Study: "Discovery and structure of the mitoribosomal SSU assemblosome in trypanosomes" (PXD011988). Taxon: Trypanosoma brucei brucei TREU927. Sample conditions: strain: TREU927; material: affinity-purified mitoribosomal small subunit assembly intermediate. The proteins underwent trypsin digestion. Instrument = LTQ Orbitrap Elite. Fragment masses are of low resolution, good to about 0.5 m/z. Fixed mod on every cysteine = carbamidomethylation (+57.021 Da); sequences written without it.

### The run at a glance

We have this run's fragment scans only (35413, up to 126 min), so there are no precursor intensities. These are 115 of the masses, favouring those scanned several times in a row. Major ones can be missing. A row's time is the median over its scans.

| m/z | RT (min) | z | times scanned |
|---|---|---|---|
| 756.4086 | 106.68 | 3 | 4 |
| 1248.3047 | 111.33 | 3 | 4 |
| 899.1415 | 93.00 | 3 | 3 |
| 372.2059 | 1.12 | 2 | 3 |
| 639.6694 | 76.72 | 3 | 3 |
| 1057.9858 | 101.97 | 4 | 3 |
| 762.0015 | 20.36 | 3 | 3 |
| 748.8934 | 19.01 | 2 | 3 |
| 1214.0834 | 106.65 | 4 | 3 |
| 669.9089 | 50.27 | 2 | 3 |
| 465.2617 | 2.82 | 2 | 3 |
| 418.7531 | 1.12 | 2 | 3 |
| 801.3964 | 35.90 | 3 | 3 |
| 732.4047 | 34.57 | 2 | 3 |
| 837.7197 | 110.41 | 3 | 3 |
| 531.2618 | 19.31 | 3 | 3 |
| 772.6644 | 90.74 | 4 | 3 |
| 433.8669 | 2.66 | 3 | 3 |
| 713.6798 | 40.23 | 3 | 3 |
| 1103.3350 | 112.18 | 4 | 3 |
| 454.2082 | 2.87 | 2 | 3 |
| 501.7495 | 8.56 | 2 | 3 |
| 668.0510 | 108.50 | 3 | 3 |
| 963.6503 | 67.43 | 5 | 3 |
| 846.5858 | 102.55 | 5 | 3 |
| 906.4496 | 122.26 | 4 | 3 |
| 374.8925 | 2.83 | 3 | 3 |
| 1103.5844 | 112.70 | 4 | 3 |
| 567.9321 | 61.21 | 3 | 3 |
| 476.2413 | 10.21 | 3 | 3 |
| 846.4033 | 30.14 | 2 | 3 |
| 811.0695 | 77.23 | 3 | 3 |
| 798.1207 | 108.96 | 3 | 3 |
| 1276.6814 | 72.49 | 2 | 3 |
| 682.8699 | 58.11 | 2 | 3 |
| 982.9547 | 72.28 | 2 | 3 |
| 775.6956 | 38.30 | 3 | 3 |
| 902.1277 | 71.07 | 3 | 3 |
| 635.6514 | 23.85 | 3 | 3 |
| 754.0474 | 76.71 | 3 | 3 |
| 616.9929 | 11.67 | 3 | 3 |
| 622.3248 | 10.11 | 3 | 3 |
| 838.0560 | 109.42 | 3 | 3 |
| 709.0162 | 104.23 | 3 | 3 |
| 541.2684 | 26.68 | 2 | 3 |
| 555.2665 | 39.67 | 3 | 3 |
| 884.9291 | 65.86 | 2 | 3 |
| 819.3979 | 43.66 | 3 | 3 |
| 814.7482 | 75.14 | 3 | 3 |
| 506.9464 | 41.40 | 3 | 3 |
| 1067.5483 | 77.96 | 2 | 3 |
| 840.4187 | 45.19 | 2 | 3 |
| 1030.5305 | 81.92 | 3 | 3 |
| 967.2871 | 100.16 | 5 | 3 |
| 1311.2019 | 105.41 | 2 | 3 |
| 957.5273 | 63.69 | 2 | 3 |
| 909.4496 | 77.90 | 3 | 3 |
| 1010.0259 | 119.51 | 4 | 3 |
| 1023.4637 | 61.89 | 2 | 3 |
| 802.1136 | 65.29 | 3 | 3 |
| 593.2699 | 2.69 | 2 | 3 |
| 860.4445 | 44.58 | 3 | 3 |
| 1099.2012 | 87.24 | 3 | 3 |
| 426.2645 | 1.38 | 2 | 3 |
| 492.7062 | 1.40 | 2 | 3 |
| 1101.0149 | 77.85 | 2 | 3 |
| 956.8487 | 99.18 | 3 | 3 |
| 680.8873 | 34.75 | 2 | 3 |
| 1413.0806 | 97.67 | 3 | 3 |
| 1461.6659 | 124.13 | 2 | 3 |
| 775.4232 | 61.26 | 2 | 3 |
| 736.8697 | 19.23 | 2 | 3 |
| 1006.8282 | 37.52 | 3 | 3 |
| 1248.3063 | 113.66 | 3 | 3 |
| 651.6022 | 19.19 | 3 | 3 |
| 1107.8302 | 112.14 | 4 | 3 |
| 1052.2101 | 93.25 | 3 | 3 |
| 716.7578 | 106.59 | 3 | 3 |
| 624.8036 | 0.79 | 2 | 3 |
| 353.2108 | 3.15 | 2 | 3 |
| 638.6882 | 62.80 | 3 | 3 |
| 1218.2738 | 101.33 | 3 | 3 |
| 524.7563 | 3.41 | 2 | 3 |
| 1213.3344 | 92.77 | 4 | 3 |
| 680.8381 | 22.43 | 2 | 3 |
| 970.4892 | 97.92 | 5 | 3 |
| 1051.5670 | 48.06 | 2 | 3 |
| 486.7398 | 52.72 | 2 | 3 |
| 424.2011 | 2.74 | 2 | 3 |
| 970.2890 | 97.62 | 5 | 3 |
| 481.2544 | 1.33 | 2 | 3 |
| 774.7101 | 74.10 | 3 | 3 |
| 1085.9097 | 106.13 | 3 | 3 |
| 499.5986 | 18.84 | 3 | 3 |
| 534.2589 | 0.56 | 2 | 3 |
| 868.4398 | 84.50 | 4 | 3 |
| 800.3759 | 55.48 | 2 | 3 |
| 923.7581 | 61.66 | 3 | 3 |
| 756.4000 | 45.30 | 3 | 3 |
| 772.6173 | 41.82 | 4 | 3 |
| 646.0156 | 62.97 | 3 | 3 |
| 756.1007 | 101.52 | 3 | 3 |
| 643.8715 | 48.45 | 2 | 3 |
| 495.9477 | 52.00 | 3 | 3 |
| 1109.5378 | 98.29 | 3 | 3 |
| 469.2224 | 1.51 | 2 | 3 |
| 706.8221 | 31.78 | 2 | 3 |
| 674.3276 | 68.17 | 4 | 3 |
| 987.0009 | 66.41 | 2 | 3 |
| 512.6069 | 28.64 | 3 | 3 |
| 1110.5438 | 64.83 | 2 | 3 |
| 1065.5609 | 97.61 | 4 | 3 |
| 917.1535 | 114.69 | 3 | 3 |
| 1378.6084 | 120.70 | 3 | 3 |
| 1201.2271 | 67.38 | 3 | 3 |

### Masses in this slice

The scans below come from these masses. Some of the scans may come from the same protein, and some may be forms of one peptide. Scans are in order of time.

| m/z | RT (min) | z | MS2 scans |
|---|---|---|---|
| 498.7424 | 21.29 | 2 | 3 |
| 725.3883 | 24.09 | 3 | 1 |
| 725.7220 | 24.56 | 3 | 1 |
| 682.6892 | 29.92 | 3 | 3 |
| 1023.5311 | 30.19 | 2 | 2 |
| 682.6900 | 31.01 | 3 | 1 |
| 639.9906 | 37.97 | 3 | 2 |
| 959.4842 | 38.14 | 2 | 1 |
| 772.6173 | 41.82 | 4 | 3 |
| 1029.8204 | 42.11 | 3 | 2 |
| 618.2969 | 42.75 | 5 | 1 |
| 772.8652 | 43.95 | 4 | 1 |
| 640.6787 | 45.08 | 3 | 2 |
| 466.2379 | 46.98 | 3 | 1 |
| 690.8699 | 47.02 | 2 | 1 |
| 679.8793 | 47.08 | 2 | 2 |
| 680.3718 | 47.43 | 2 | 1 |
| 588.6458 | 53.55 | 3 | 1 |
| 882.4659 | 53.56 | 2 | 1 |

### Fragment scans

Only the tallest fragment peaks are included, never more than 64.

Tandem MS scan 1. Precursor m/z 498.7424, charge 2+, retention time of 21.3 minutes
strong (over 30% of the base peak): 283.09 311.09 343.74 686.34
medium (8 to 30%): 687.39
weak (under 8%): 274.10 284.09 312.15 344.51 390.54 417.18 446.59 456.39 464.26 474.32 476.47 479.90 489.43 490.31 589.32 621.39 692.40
Peptide call: YFPDAEVR (0.99)
Fragment ions: 274.10 y(2) | 283.09 a(2) | 311.09 b(2) | 343.74 y(6)^2 | 474.32 y(4) | 589.32 y(5) | 686.34 y(6) | 687.39 y(6) iso1

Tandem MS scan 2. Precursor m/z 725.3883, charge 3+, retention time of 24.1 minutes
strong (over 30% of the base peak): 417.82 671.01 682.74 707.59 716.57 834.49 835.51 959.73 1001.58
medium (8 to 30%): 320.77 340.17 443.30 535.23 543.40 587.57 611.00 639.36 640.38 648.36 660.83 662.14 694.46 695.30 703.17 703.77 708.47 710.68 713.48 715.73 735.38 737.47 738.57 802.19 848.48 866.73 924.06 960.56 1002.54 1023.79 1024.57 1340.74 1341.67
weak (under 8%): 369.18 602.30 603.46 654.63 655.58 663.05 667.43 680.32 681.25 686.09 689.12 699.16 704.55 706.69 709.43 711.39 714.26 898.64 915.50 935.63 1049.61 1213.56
Peptide call: KKADEWGWPNKPPPPTGLR (0.99)
Fragment ions: 320.77 y(6)^2 | 369.18 y(7)^2 | 417.82 y(8)^2 | 443.30 b(4) | 535.23 y(14)^3 | 543.40 y(5) | 587.57 y(11)^2 | 640.38 y(6) | 671.01 b(11)^2 | 680.32 y(12)^2 | 682.74 y(18)^3 | 737.47 y(7) | 738.57 y(7) iso1 | 802.19 y(14)^2 | 834.49 y(8) | 835.51 y(8) iso1 | 866.73 y(15)^2 | 924.06 y(16)^2 | 959.73 y(17)^2 | 1001.58 b(8) | 1002.54 b(8) iso1 | 1023.79 y(18)^2 | 1340.74 b(11) | 1341.67 b(11) iso1

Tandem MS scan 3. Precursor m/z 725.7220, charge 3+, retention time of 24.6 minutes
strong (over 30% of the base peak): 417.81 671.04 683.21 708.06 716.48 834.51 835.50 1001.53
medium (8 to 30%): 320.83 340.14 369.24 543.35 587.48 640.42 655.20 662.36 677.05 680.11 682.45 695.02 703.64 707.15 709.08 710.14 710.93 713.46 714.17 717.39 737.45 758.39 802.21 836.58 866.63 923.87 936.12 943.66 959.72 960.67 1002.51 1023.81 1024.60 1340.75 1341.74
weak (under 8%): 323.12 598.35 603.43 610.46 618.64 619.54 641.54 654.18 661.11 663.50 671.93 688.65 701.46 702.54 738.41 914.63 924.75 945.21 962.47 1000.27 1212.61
Peptide call: KKADEWGWPNKPPPPTGLR selected as M+1 (0.99)
Fragment ions: 320.83 y(6)^2 | 369.24 y(7)^2 | 417.81 y(8)^2 | 543.35 y(5) | 587.48 y(11)^2 | 640.42 y(6) | 641.54 y(6) iso1 | 671.04 b(11)^2 | 737.45 y(7) | 738.41 y(7) iso1 | 758.39 b(6) | 802.21 y(14)^2 | 834.51 y(8) | 835.50 y(8) iso1 | 866.63 y(15)^2 | 923.87 y(16)^2 | 959.72 y(17)^2 | 962.47 y(9) | 1001.53 b(8) | 1002.51 b(8) iso1 | 1023.81 y(18)^2 | 1212.61 b(10) | 1340.75 b(11) | 1341.74 b(11) iso1

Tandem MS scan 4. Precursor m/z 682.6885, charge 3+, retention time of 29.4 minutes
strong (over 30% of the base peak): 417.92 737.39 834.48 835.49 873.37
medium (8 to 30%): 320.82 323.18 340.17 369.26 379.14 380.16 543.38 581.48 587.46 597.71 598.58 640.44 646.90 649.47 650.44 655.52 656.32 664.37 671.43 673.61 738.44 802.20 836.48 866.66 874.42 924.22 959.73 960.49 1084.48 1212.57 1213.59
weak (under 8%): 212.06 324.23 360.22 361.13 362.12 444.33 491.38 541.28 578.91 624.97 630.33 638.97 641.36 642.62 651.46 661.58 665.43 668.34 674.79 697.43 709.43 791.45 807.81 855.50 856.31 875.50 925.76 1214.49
Compared with scan 2, the neutral mass is about 128.10 Da lighter. Shared peaks include scan 2's y(7)^2, y(8), y(8)^2, y(11)^2, y(14)^2, y(15)^2, y(16)^2 and y(17)^2. Shifted by that mass: that scan's b(8) to 873.37 (b(7) here), b(11) to 1212.57 (b(10) here).
Peptide call: KADEWGWPNKPPPPTGLR (0.99)
Fragment ions: 320.82 y(6)^2 | 369.26 y(7)^2 | 417.92 y(8)^2 | 444.33 b(4) | 543.38 y(5) | 587.46 y(11)^2 | 597.71 b(10)-H2O^2 | 630.33 b(5) | 640.44 y(6) | 641.36 y(6) iso1 | 655.52 b(11)^2 | 671.43 y(12)-H2O^2 | 737.39 y(7) | 738.44 y(7) iso1 | 802.20 y(14)^2 | 834.48 y(8) | 835.49 y(8) iso1 | 856.31 b(7)-NH3 | 866.66 y(15)^2 | 873.37 b(7) | 874.42 b(7) iso1 | 924.22 y(16)^2 | 959.73 y(17)^2 | 1084.48 b(9) | 1212.57 b(10) | 1213.59 b(10) iso1

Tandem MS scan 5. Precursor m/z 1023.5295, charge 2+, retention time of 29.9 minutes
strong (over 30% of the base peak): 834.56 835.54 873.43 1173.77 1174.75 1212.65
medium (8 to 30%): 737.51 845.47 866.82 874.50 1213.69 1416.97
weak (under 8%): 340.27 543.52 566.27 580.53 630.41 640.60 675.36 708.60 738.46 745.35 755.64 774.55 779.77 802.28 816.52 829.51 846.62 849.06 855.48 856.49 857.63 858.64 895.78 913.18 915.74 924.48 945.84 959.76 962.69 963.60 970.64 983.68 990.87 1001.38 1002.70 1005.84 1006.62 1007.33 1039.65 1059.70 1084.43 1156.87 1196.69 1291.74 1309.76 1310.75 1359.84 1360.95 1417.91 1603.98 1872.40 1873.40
Same neutral mass as scan 4, at another charge and at about the same time. The peaks in common include scan 4's b(9), b(10), y(5), y(6), y(7), y(8), y(15)^2 and y(17)^2.
Peptide call: KADEWGWPNKPPPPTGLR (0.99)
Fragment ions: 543.52 y(5) | 630.41 b(5) | 640.60 y(6) | 737.51 y(7) | 738.46 y(7) iso1 | 816.52 y(8)-H2O | 834.56 y(8) | 835.54 y(8) iso1 | 845.47 a(7) | 855.48 b(7)-H2O | 866.82 y(15)^2 | 873.43 b(7) | 874.50 b(7) iso1 | 959.76 y(17)^2 | 962.69 y(9) | 970.64 b(8) | 1059.70 y(10)-NH3 | 1084.43 b(9) | 1173.77 y(11) | 1174.75 y(11) iso1 | 1212.65 b(10) | 1213.69 b(10) iso1 | 1291.74 b(11)-H2O | 1309.76 b(11) | 1310.75 b(11) iso1 | 1359.84 y(12) | 1360.95 y(12) iso1 | 1416.97 y(13) | 1417.91 y(13) iso1

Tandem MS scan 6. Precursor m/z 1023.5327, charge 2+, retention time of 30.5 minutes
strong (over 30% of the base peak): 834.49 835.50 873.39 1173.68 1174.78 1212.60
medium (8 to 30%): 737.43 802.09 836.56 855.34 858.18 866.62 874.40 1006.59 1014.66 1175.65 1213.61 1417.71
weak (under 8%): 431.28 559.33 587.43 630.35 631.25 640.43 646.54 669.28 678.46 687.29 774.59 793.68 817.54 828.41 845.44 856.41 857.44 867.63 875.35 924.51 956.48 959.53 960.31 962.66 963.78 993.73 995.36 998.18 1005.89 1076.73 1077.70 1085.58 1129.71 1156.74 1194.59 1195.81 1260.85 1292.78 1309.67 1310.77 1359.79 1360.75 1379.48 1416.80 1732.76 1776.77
The same precursor as scan 5. Shared peaks include that scan's y(7), y(8), y(9), y(11), y(12), y(13), y(15)^2 and y(17)^2.
Peptide call: KADEWGWPNKPPPPTGLR (0.99)
Fragment ions: 587.43 y(11)^2 | 630.35 b(5) | 640.43 y(6) | 669.28 b(6)-H2O | 687.29 b(6) | 737.43 y(7) | 802.09 y(14)^2 | 817.54 y(8)-NH3 | 834.49 y(8) | 835.50 y(8) iso1 | 845.44 a(7) | 855.34 b(7)-H2O | 866.62 y(15)^2 | 873.39 b(7) | 874.40 b(7) iso1 | 959.53 y(17)^2 | 962.66 y(9) | 963.78 y(9) iso1 | 1014.66 precursor-H2O^2 | 1076.73 y(10) | 1156.74 y(11)-NH3 | 1173.68 y(11) | 1174.78 y(11) iso1 | 1194.59 b(10)-H2O | 1212.60 b(10) | 1213.61 b(10) iso1 | 1309.67 b(11) | 1310.77 b(11) iso1 | 1359.79 y(12) | 1360.75 y(12) iso1 | 1416.80 y(13) | 1417.71 y(13) iso1

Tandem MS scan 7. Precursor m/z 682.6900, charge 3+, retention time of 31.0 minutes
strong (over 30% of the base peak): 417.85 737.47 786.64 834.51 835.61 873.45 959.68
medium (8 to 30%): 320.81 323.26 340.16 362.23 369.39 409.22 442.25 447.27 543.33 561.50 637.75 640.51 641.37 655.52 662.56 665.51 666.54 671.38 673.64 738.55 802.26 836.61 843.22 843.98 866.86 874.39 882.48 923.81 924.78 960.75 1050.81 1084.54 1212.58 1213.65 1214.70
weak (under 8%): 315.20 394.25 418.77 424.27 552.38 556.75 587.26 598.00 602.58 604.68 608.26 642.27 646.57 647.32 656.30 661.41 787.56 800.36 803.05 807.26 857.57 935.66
Same neutral mass as scan 6, in a different charge state. The peaks in common include scan 6's b(7), b(10), y(6), y(7), y(8), y(14)^2, y(15)^2 and y(17)^2.
Peptide call: KADEWGWPNKPPPPTGLR (0.98)
Fragment ions: 315.20 b(3) | 320.81 y(6)^2 | 369.39 y(7)^2 | 417.85 y(8)^2 | 543.33 y(5) | 598.00 b(10)-H2O^2 | 640.51 y(6) | 641.37 y(6) iso1 | 655.52 b(11)^2 | 671.38 y(12)-H2O^2 | 737.47 y(7) | 738.55 y(7) iso1 | 802.26 y(14)^2 | 834.51 y(8) | 835.61 y(8) iso1 | 857.57 y(15)-H2O^2 | 866.86 y(15)^2 | 873.45 b(7) | 874.39 b(7) iso1 | 959.68 y(17)^2 | 1084.54 b(9) | 1212.58 b(10)

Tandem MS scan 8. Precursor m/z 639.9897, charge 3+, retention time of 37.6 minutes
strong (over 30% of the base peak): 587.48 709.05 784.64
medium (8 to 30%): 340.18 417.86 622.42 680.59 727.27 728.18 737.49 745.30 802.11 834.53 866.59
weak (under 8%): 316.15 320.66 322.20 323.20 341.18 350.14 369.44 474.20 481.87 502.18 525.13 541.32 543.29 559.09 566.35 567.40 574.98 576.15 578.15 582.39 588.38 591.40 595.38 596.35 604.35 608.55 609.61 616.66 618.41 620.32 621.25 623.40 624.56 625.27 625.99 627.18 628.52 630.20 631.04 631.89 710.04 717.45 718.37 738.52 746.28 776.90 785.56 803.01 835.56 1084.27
Compared with scan 4, this peptide measures about 128.10 Da lighter. Shared peaks include scan 4's y(7), y(8), y(8)^2, y(11)^2, y(14)^2 and y(15)^2. Moved by the same mass, divided by the ion's charge: scan 4's b(4) to 316.15 (b(3) here), b(5) to 502.18 (b(4) here), b(7) to 745.30 (b(6) here), b(11)^2 to 591.40 (b(10)^2 here).
Peptide call: ADEWGWPNKPPPPTGLR (0.99)
Fragment ions: 316.15 b(3) | 417.86 y(8)^2 | 481.87 y(9)^2 | 502.18 b(4) | 587.48 y(11)^2 | 591.40 b(10)^2 | 622.42 y(6)-H2O | 680.59 y(12)^2 | 709.05 y(13)^2 | 727.27 b(6)-H2O | 737.49 y(7) | 738.52 y(7) iso1 | 745.30 b(6) | 746.28 b(6) iso1 | 802.11 y(14)^2 | 834.53 y(8) | 835.56 y(8) iso1 | 866.59 y(15)^2

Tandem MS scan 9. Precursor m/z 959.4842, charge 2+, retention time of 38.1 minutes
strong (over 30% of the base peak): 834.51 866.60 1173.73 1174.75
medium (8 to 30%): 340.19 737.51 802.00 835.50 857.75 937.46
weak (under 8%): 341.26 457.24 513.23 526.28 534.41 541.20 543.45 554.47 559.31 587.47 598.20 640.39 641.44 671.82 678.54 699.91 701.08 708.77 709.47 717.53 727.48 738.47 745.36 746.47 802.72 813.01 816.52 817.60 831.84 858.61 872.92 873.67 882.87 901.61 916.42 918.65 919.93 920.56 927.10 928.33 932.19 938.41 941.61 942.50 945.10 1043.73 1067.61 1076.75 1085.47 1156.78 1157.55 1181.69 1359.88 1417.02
Same neutral mass as scan 8, in a different charge state. The peaks in common include that scan's b(6), y(7), y(8), y(11)^2, y(14)^2 and y(15)^2.
Peptide call: ADEWGWPNKPPPPTGLR (0.99)
Fragment ions: 526.28 y(5)-NH3 | 541.20 b(5)-H2O | 543.45 y(5) | 559.31 b(5) | 587.47 y(11)^2 | 640.39 y(6) | 641.44 y(6) iso1 | 727.48 b(6)-H2O | 737.51 y(7) | 738.47 y(7) iso1 | 745.36 b(6) | 746.47 b(6) iso1 | 802.00 y(14)^2 | 816.52 y(8)-H2O | 817.60 y(8)-NH3 | 834.51 y(8) | 835.50 y(8) iso1 | 857.75 y(15)-H2O^2 | 866.60 y(15)^2 | 1067.61 b(9)-NH3 | 1076.75 y(10) | 1156.78 y(11)-NH3 | 1173.73 y(11) | 1174.75 y(11) iso1 | 1181.69 b(10) | 1359.88 y(12)

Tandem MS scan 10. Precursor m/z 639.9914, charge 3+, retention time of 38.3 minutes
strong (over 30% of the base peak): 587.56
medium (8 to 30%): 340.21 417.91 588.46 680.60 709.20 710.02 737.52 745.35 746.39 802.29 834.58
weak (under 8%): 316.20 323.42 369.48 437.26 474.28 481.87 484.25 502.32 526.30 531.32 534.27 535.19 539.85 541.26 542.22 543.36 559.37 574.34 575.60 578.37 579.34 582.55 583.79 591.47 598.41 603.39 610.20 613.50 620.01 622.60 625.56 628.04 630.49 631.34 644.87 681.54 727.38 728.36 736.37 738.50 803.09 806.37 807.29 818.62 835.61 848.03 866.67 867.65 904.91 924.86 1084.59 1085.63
The same neutral mass as scan 9, at another charge and at about the same time. Shared peaks include scan 9's b(5), b(6), y(5), y(7), y(8), y(11)^2, y(14)^2 and y(15)^2.
Peptide call: ADEWGWPNKPPPPTGLR (0.99)
Fragment ions: 316.20 b(3) | 417.91 y(8)^2 | 481.87 y(9)^2 | 484.25 b(4)-H2O | 502.32 b(4) | 541.26 b(5)-H2O | 543.36 y(5) | 559.37 b(5) | 587.56 y(11)^2 | 591.47 b(10)^2 | 680.60 y(12)^2 | 709.20 y(13)^2 | 727.38 b(6)-H2O | 737.52 y(7) | 738.50 y(7) iso1 | 745.35 b(6) | 746.39 b(6) iso1 | 802.29 y(14)^2 | 834.58 y(8) | 835.61 y(8) iso1 | 866.67 y(15)^2 | 1084.59 b(9) | 1085.63 b(9) iso1

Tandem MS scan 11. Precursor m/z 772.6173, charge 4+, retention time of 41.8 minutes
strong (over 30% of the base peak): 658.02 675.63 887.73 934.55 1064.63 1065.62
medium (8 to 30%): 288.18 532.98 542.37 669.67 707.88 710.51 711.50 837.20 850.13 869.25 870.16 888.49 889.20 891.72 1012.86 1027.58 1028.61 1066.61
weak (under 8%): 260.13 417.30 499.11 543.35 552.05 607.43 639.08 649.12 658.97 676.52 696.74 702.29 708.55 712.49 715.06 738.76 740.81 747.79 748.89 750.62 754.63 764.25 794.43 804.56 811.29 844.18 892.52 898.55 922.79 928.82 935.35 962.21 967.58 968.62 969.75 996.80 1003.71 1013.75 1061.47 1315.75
Peptide call: TWEYQHTRPDPRPFPDPPVNDYFGR (0.99)
Fragment ions: 260.13 a(2) | 288.18 b(2) | 417.30 b(3) | 532.98 y(9)^2 | 542.37 y(4) | 543.35 y(4) iso1 | 658.02 b(10)^2 | 675.63 b(16)^3 | 707.88 b(17)^3 | 837.20 y(21)^3 | 887.73 y(15)^2 | 934.55 y(23)^3 | 967.58 y(8) | 968.62 y(8) iso1 | 1012.86 b(16)^2 | 1064.63 y(9) | 1065.62 y(9) iso1

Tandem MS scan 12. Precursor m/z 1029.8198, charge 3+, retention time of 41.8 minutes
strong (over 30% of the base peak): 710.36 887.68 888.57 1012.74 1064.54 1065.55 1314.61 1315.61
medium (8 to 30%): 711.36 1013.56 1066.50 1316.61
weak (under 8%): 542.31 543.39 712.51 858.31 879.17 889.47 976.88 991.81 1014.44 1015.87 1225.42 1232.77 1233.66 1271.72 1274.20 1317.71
Same neutral mass as scan 11, in a different charge state and at about the same time. Shared peaks include scan 11's b(16)^2, y(4), y(9) and y(15)^2.
Peptide call: TWEYQHTRPDPRPFPDPPVNDYFGR (0.60); else none of these (0.40)
Fragment ions: 542.31 y(4) | 543.39 y(4) iso1 | 887.68 y(15)^2 | 1012.74 b(16)^2 | 1064.54 y(9) | 1065.55 y(9) iso1 | 1314.61 b(10) | 1315.61 b(10) iso1

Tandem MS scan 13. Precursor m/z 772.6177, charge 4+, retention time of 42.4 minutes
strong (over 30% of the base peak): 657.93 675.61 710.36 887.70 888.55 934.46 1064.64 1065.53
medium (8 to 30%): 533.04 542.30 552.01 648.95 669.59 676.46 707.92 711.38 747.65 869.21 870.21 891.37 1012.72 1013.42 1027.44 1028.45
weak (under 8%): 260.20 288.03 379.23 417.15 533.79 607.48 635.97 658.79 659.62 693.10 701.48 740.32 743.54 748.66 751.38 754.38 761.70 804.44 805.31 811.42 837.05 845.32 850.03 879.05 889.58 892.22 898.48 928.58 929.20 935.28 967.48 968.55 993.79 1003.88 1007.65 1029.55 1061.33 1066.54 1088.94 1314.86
The same precursor as scan 11. Recurring here: that scan's b(16)^3, b(17)^3, y(4), y(8), y(9), y(9)^2, y(15)^2 and y(23)^3.
Peptide call: TWEYQHTRPDPRPFPDPPVNDYFGR (0.99)
Fragment ions: 260.20 a(2) | 288.03 b(2) | 379.23 y(3) | 417.15 b(3) | 533.04 y(9)^2 | 542.30 y(4) | 552.01 b(8)^2 | 648.95 b(10)-H2O^2 | 657.93 b(10)^2 | 669.59 b(16)-H2O^3 or b(16)-NH3^3 | 675.61 b(16)^3 | 707.92 b(17)^3 | 845.32 b(6) | 887.70 y(15)^2 | 891.37 y(22)^3 | 934.46 y(23)^3 | 967.48 y(8) | 1012.72 b(16)^2 | 1064.64 y(9) | 1065.53 y(9) iso1

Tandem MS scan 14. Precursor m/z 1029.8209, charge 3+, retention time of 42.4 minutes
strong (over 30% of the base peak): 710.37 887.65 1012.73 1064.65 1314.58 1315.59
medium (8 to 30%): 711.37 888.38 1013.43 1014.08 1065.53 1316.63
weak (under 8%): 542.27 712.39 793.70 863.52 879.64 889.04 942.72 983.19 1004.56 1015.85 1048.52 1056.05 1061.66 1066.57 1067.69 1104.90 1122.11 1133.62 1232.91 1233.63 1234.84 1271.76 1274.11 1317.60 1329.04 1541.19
The same neutral mass as scan 11, at another charge. The peaks in common include that scan's b(16)^2, y(4), y(9) and y(15)^2.
Peptide call: TWEYQHTRPDPRPFPDPPVNDYFGR (0.60); else none of these (0.40)
Fragment ions: 542.27 y(4) | 887.65 y(15)^2 | 1012.73 b(16)^2 | 1064.65 y(9) | 1065.53 y(9) iso1 | 1314.58 b(10) | 1315.59 b(10) iso1

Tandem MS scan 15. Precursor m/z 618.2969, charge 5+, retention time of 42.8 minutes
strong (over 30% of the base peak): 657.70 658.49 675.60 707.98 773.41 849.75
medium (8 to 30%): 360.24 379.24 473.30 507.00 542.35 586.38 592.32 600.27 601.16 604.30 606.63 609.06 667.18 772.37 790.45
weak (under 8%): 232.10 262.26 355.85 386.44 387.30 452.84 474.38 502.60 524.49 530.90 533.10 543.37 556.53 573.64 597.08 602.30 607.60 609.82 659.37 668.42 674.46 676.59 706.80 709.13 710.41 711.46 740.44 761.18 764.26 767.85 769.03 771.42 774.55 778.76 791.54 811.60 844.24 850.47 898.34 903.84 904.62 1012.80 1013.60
Same neutral mass as scan 13, at another charge and at about the same time. The peaks in common include that scan's b(16)^3, b(17)^3, y(3) and y(4).
Peptide call: TWEYQHTRPDPRPFPDPPVNDYFGR (0.99)
Fragment ions: 232.10 y(2) | 379.24 y(3) | 542.35 y(4) | 543.37 y(4) iso1 | 592.32 y(15)^3 | 600.27 b(9)^2 | 657.70 b(10)^2 or y(5) | 675.60 b(16)^3 | 707.98 b(17)^3 | 771.42 y(6) | 773.41 b(19)^3 | 849.75 b(21)^3

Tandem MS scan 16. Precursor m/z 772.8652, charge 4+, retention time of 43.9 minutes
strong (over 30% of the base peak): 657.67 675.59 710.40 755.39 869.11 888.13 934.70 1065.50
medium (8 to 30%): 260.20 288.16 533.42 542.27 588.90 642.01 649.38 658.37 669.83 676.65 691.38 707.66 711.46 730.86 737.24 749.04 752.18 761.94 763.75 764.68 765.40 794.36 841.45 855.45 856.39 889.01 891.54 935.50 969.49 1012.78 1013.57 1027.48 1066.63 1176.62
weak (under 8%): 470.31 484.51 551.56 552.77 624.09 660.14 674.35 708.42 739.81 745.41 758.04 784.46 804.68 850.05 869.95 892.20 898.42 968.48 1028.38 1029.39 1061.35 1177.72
Against scan 13, the neutral mass is about 0.99 Da heavier. Recurring here: that scan's b(2), b(16)^2, b(16)^3, y(4), y(9)^2, y(15)^2, y(22)^3 and y(23)^3.
Peptide call: TWEYQHTRPDPRPFPDPPVN(+0.98)DYFGR (0.70); else none of these (0.30)
Fragment ions: 260.20 a(2) | 288.16 b(2) | 533.42 y(9)^2 | 542.27 y(4) | 657.67 b(10)^2 or y(5) | 675.59 b(16)^3 | 691.38 b(5)-NH3 | 749.04 y(19)^3 | 755.39 y(6)-NH3 | 784.46 b(12)^2 | 888.13 y(15)^2 | 891.54 y(22)^3 | 934.70 y(23)^3 | 968.48 y(8) | 1012.78 b(16)^2 | 1061.35 b(17)^2 | 1065.50 y(9) | 1066.63 y(9) iso1

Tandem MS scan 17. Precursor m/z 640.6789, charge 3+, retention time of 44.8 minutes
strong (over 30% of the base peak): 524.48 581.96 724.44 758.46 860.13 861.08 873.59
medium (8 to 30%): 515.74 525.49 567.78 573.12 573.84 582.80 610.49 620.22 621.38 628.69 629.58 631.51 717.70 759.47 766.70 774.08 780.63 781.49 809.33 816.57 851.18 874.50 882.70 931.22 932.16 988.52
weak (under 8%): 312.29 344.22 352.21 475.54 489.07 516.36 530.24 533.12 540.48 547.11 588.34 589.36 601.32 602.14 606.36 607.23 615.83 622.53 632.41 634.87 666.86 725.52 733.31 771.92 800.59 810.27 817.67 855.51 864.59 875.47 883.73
Peptide call: RFYRPLVDDGINLWR (0.99)
Fragment ions: 524.48 b(8)^2 | 581.96 b(9)^2 | 588.34 y(4) | 606.36 b(4)-NH3 | 610.49 b(10)^2 | 666.86 b(11)^2 | 758.46 y(6) | 759.47 y(6) iso1 | 780.63 b(13)^2 | 809.33 y(13)^2 | 816.57 b(6)-NH3 | 817.67 b(6)-NH3 iso1 | 873.59 y(7) or b(14)^2 | 882.70 y(14)^2 | 988.52 y(8)

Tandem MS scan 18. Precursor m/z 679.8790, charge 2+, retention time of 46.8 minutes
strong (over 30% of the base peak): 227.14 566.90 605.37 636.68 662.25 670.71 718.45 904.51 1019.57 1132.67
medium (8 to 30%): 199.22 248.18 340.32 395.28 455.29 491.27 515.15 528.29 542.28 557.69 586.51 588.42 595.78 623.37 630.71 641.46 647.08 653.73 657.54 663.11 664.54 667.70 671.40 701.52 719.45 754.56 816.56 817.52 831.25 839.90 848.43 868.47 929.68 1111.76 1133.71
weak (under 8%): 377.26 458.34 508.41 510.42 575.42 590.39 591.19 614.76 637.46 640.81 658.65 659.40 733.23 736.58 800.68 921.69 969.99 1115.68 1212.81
Peptide call: LLLDSVLNNETK (0.99)
Fragment ions: 199.22 a(2) | 227.14 b(2) | 248.18 y(2) | 340.32 b(3) | 377.26 y(3) | 455.29 b(4) | 491.27 y(4) | 510.42 y(9)^2 | 542.28 b(5) | 566.90 y(10)^2 | 588.42 y(5)-NH3 | 605.37 y(5) | 623.37 y(11)^2 or b(6)-H2O | 641.46 b(6) | 670.71 precursor-H2O^2 | 718.45 y(6) | 719.45 y(6) iso1 | 736.58 b(7)-H2O | 754.56 b(7) | 817.52 y(7) | 868.47 b(8) | 904.51 y(8) | 1019.57 y(9) | 1111.76 b(10) | 1115.68 y(10)-NH3 | 1132.67 y(10) | 1133.71 y(10) iso1 | 1212.81 b(11)

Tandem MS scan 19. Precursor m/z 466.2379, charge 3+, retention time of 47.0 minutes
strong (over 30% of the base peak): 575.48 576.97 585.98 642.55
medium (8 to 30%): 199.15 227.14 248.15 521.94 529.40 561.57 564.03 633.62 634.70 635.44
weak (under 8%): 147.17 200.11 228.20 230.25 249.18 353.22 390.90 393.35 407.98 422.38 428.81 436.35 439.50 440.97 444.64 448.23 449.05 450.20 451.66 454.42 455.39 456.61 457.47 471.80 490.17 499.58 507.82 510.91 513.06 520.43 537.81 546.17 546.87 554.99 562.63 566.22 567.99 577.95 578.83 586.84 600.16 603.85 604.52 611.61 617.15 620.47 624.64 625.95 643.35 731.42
Against scan 18, this peptide measures about 37.95 Da heavier. The peaks in common include that scan's b(2) and y(2). Moved by the same mass, divided by the ion's charge: scan 18's y(10)^2 to 585.98.
Peptide call: LLLDSVLNNETK with a calcium ion in place of two protons (+37.947 Da); the site is not settled (0.90)
Fragment ions: 199.15 a(2) | 227.14 b(2) | 230.25 y(2)-H2O | 248.15 y(2) | 529.40 y(9)^2 or y(4) | 575.48 b(10)^2 | 576.97 y(10)-H2O^2 | 585.98 y(10)^2 | 625.95 b(11)^2 | 633.62 y(11)-H2O^2 | 642.55 y(11)^2

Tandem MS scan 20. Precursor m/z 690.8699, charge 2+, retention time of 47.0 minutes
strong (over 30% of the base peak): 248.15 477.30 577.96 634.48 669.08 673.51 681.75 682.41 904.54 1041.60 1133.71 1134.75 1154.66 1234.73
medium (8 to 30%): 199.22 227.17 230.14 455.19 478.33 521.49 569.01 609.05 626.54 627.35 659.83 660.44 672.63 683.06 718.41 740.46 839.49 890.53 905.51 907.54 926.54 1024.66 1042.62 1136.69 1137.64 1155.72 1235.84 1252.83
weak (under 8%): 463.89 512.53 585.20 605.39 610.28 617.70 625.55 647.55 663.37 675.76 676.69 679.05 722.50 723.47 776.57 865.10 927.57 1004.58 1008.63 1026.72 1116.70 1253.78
Peptide call: none found

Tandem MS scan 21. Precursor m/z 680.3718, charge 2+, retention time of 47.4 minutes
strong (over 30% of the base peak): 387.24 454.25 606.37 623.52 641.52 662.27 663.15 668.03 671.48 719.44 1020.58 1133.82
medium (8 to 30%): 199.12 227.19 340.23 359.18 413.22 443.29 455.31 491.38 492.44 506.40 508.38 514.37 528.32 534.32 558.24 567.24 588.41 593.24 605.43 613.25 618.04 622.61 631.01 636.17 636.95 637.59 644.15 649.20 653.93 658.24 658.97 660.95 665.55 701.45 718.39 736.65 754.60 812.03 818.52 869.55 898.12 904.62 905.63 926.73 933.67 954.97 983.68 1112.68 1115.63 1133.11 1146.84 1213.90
Compared with scan 18, this peptide measures about 0.99 Da heavier. Shared peaks include scan 18's b(2), b(3), b(6), b(7) and y(4).
Peptide call: LLLDSVLN(+0.98)NETK (0.85); else LLLDSVLNN(+0.98)ETK (0.15)
Fragment ions (top candidate): 227.19 b(2) | 340.23 b(3) | 491.38 y(4) | 514.37 a(5) | 606.37 y(5) | 641.52 b(6) | 671.48 precursor-H2O^2 | 701.45 y(6)-H2O | 719.44 y(6) | 736.65 b(7)-H2O | 754.60 b(7) | 818.52 y(7) | 869.55 b(8) | 905.63 y(8) | 983.68 b(9) | 1020.58 y(9) | 1112.68 b(10) | 1115.63 y(10)-H2O | 1133.82 y(10)

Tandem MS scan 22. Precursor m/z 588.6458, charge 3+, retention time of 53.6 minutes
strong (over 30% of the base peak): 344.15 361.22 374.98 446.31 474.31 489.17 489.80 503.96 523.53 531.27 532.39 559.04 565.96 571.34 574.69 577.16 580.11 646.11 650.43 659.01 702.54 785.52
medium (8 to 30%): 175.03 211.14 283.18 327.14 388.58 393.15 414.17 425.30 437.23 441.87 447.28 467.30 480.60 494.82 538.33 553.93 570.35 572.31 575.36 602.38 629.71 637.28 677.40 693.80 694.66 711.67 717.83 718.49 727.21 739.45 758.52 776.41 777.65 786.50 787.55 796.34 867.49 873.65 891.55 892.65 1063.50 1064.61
Against scan 17, this peptide measures about 156.10 Da lighter. Recurring here: that scan's y(6). Moved by the same mass, divided by the ion's charge: scan 17's b(8)^2 to 446.31 (b(7)^2 here), b(9)^2 to 503.96 (b(8)^2 here), b(13)^2 to 702.54 (b(12)^2 here).
Peptide call: FYRPLVDDGINLWR (0.99)
Fragment ions: 175.03 y(1) | 361.22 y(2) | 437.23 y(7)^2 or b(7)-H2O^2 | 446.31 b(7)^2 | 467.30 b(3) | 474.31 y(3) | 494.82 y(8)^2 or b(8)-H2O^2 | 503.96 b(8)^2 | 570.35 y(4)-H2O | 646.11 b(11)^2 | 677.40 b(5) | 702.54 b(12)^2 | 758.52 y(6) | 776.41 b(6) | 891.55 b(7) | 892.65 b(7) iso1 | 1063.50 b(9) | 1064.61 b(9) iso1

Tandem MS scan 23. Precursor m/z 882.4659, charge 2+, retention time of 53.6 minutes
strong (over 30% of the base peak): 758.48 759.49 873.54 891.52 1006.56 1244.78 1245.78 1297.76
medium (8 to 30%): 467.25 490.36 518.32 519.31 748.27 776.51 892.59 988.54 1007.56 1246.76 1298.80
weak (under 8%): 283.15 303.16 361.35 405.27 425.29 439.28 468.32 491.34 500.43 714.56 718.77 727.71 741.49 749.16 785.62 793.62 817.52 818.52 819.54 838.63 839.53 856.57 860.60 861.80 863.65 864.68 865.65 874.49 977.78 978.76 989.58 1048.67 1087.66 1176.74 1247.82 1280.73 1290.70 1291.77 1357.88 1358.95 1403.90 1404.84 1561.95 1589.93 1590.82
Same neutral mass as scan 22, at another charge and at about the same time. Shared peaks include scan 22's b(3), b(6), b(7), y(2) and y(6).
Peptide call: FYRPLVDDGINLWR (0.99)
Fragment ions: 283.15 a(2) | 361.35 y(2) | 439.28 a(3) | 467.25 b(3) | 468.32 b(3) iso1 | 741.49 y(6)-NH3 | 758.48 y(6) | 759.49 y(6) iso1 | 776.51 b(6) | 856.57 y(7)-NH3 | 891.52 b(7) | 892.59 b(7) iso1 | 988.54 y(8) | 1006.56 b(8) | 1007.56 b(8) iso1 | 1087.66 y(9) | 1176.74 b(10) | 1280.73 y(11)-NH3 | 1290.70 b(11) | 1291.77 b(11) iso1 | 1297.76 y(11) | 1298.80 y(11) iso1 | 1403.90 b(12) | 1404.84 b(12) iso1 | 1561.95 a(13) | 1589.93 b(13) | 1590.82 b(13) iso1

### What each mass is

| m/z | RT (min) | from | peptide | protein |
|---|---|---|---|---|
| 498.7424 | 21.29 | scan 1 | YFPDAEVR | Large ribosomal subunit protein uL23m (Q387G3) |
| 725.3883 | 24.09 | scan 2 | KKADEWGWPNKPPPPTGLR | Large ribosomal subunit protein uL23m (Q387G3) |
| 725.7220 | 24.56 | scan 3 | KKADEWGWPNKPPPPTGLR selected as M+1 | Large ribosomal subunit protein uL23m (Q387G3) |
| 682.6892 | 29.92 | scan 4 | KADEWGWPNKPPPPTGLR | Large ribosomal subunit protein uL23m (Q387G3) |
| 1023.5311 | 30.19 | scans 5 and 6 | KADEWGWPNKPPPPTGLR | Large ribosomal subunit protein uL23m (Q387G3) |
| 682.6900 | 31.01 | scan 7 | KADEWGWPNKPPPPTGLR | Large ribosomal subunit protein uL23m (Q387G3) |
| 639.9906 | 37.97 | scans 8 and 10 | ADEWGWPNKPPPPTGLR | Large ribosomal subunit protein uL23m (Q387G3) |
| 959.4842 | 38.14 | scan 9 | ADEWGWPNKPPPPTGLR | Large ribosomal subunit protein uL23m (Q387G3) |
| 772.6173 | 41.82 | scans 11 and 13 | TWEYQHTRPDPRPFPDPPVNDYFGR | Large ribosomal subunit protein uL23m (Q387G3) |
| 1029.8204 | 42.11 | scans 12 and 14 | TWEYQHTRPDPRPFPDPPVNDYFGR (uncertain) | Large ribosomal subunit protein uL23m (Q387G3), if the peptide is right |
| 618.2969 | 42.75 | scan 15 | TWEYQHTRPDPRPFPDPPVNDYFGR | Large ribosomal subunit protein uL23m (Q387G3) |
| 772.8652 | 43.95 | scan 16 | TWEYQHTRPDPRPFPDPPVN(+0.98)DYFGR (uncertain) | Large ribosomal subunit protein uL23m (Q387G3), if the peptide is right |
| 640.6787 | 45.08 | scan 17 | RFYRPLVDDGINLWR | Large ribosomal subunit protein uL23m (Q387G3) |
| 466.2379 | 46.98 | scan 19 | LLLDSVLNNETK plus a calcium ion in place of two protons (+37.947 Da), site not determined | Large ribosomal subunit protein uL23m (Q387G3) |
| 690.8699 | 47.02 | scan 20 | unknown | - |
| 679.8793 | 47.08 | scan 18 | LLLDSVLNNETK | Large ribosomal subunit protein uL23m (Q387G3) |
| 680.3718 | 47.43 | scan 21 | LLLDSVLN(+0.98)NETK (site uncertain) | Large ribosomal subunit protein uL23m (Q387G3) |
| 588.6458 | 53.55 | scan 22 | FYRPLVDDGINLWR | Large ribosomal subunit protein uL23m (Q387G3) |
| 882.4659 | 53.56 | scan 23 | FYRPLVDDGINLWR | Large ribosomal subunit protein uL23m (Q387G3) |

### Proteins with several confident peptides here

- Scans 1, 2, 3, 4, 5, 6, 7, 8, 9, 10, 11, 13, 15, 17, 18, 19, 21, 22 and 23: 8 peptides of Large ribosomal subunit protein uL23m (Tb11.03.0260, Q387G3). These scans cover residues 41-55, 67-91, 107-125 and 138-157 of its 246 residues. Scans 12, 14 and 16 may belong here too.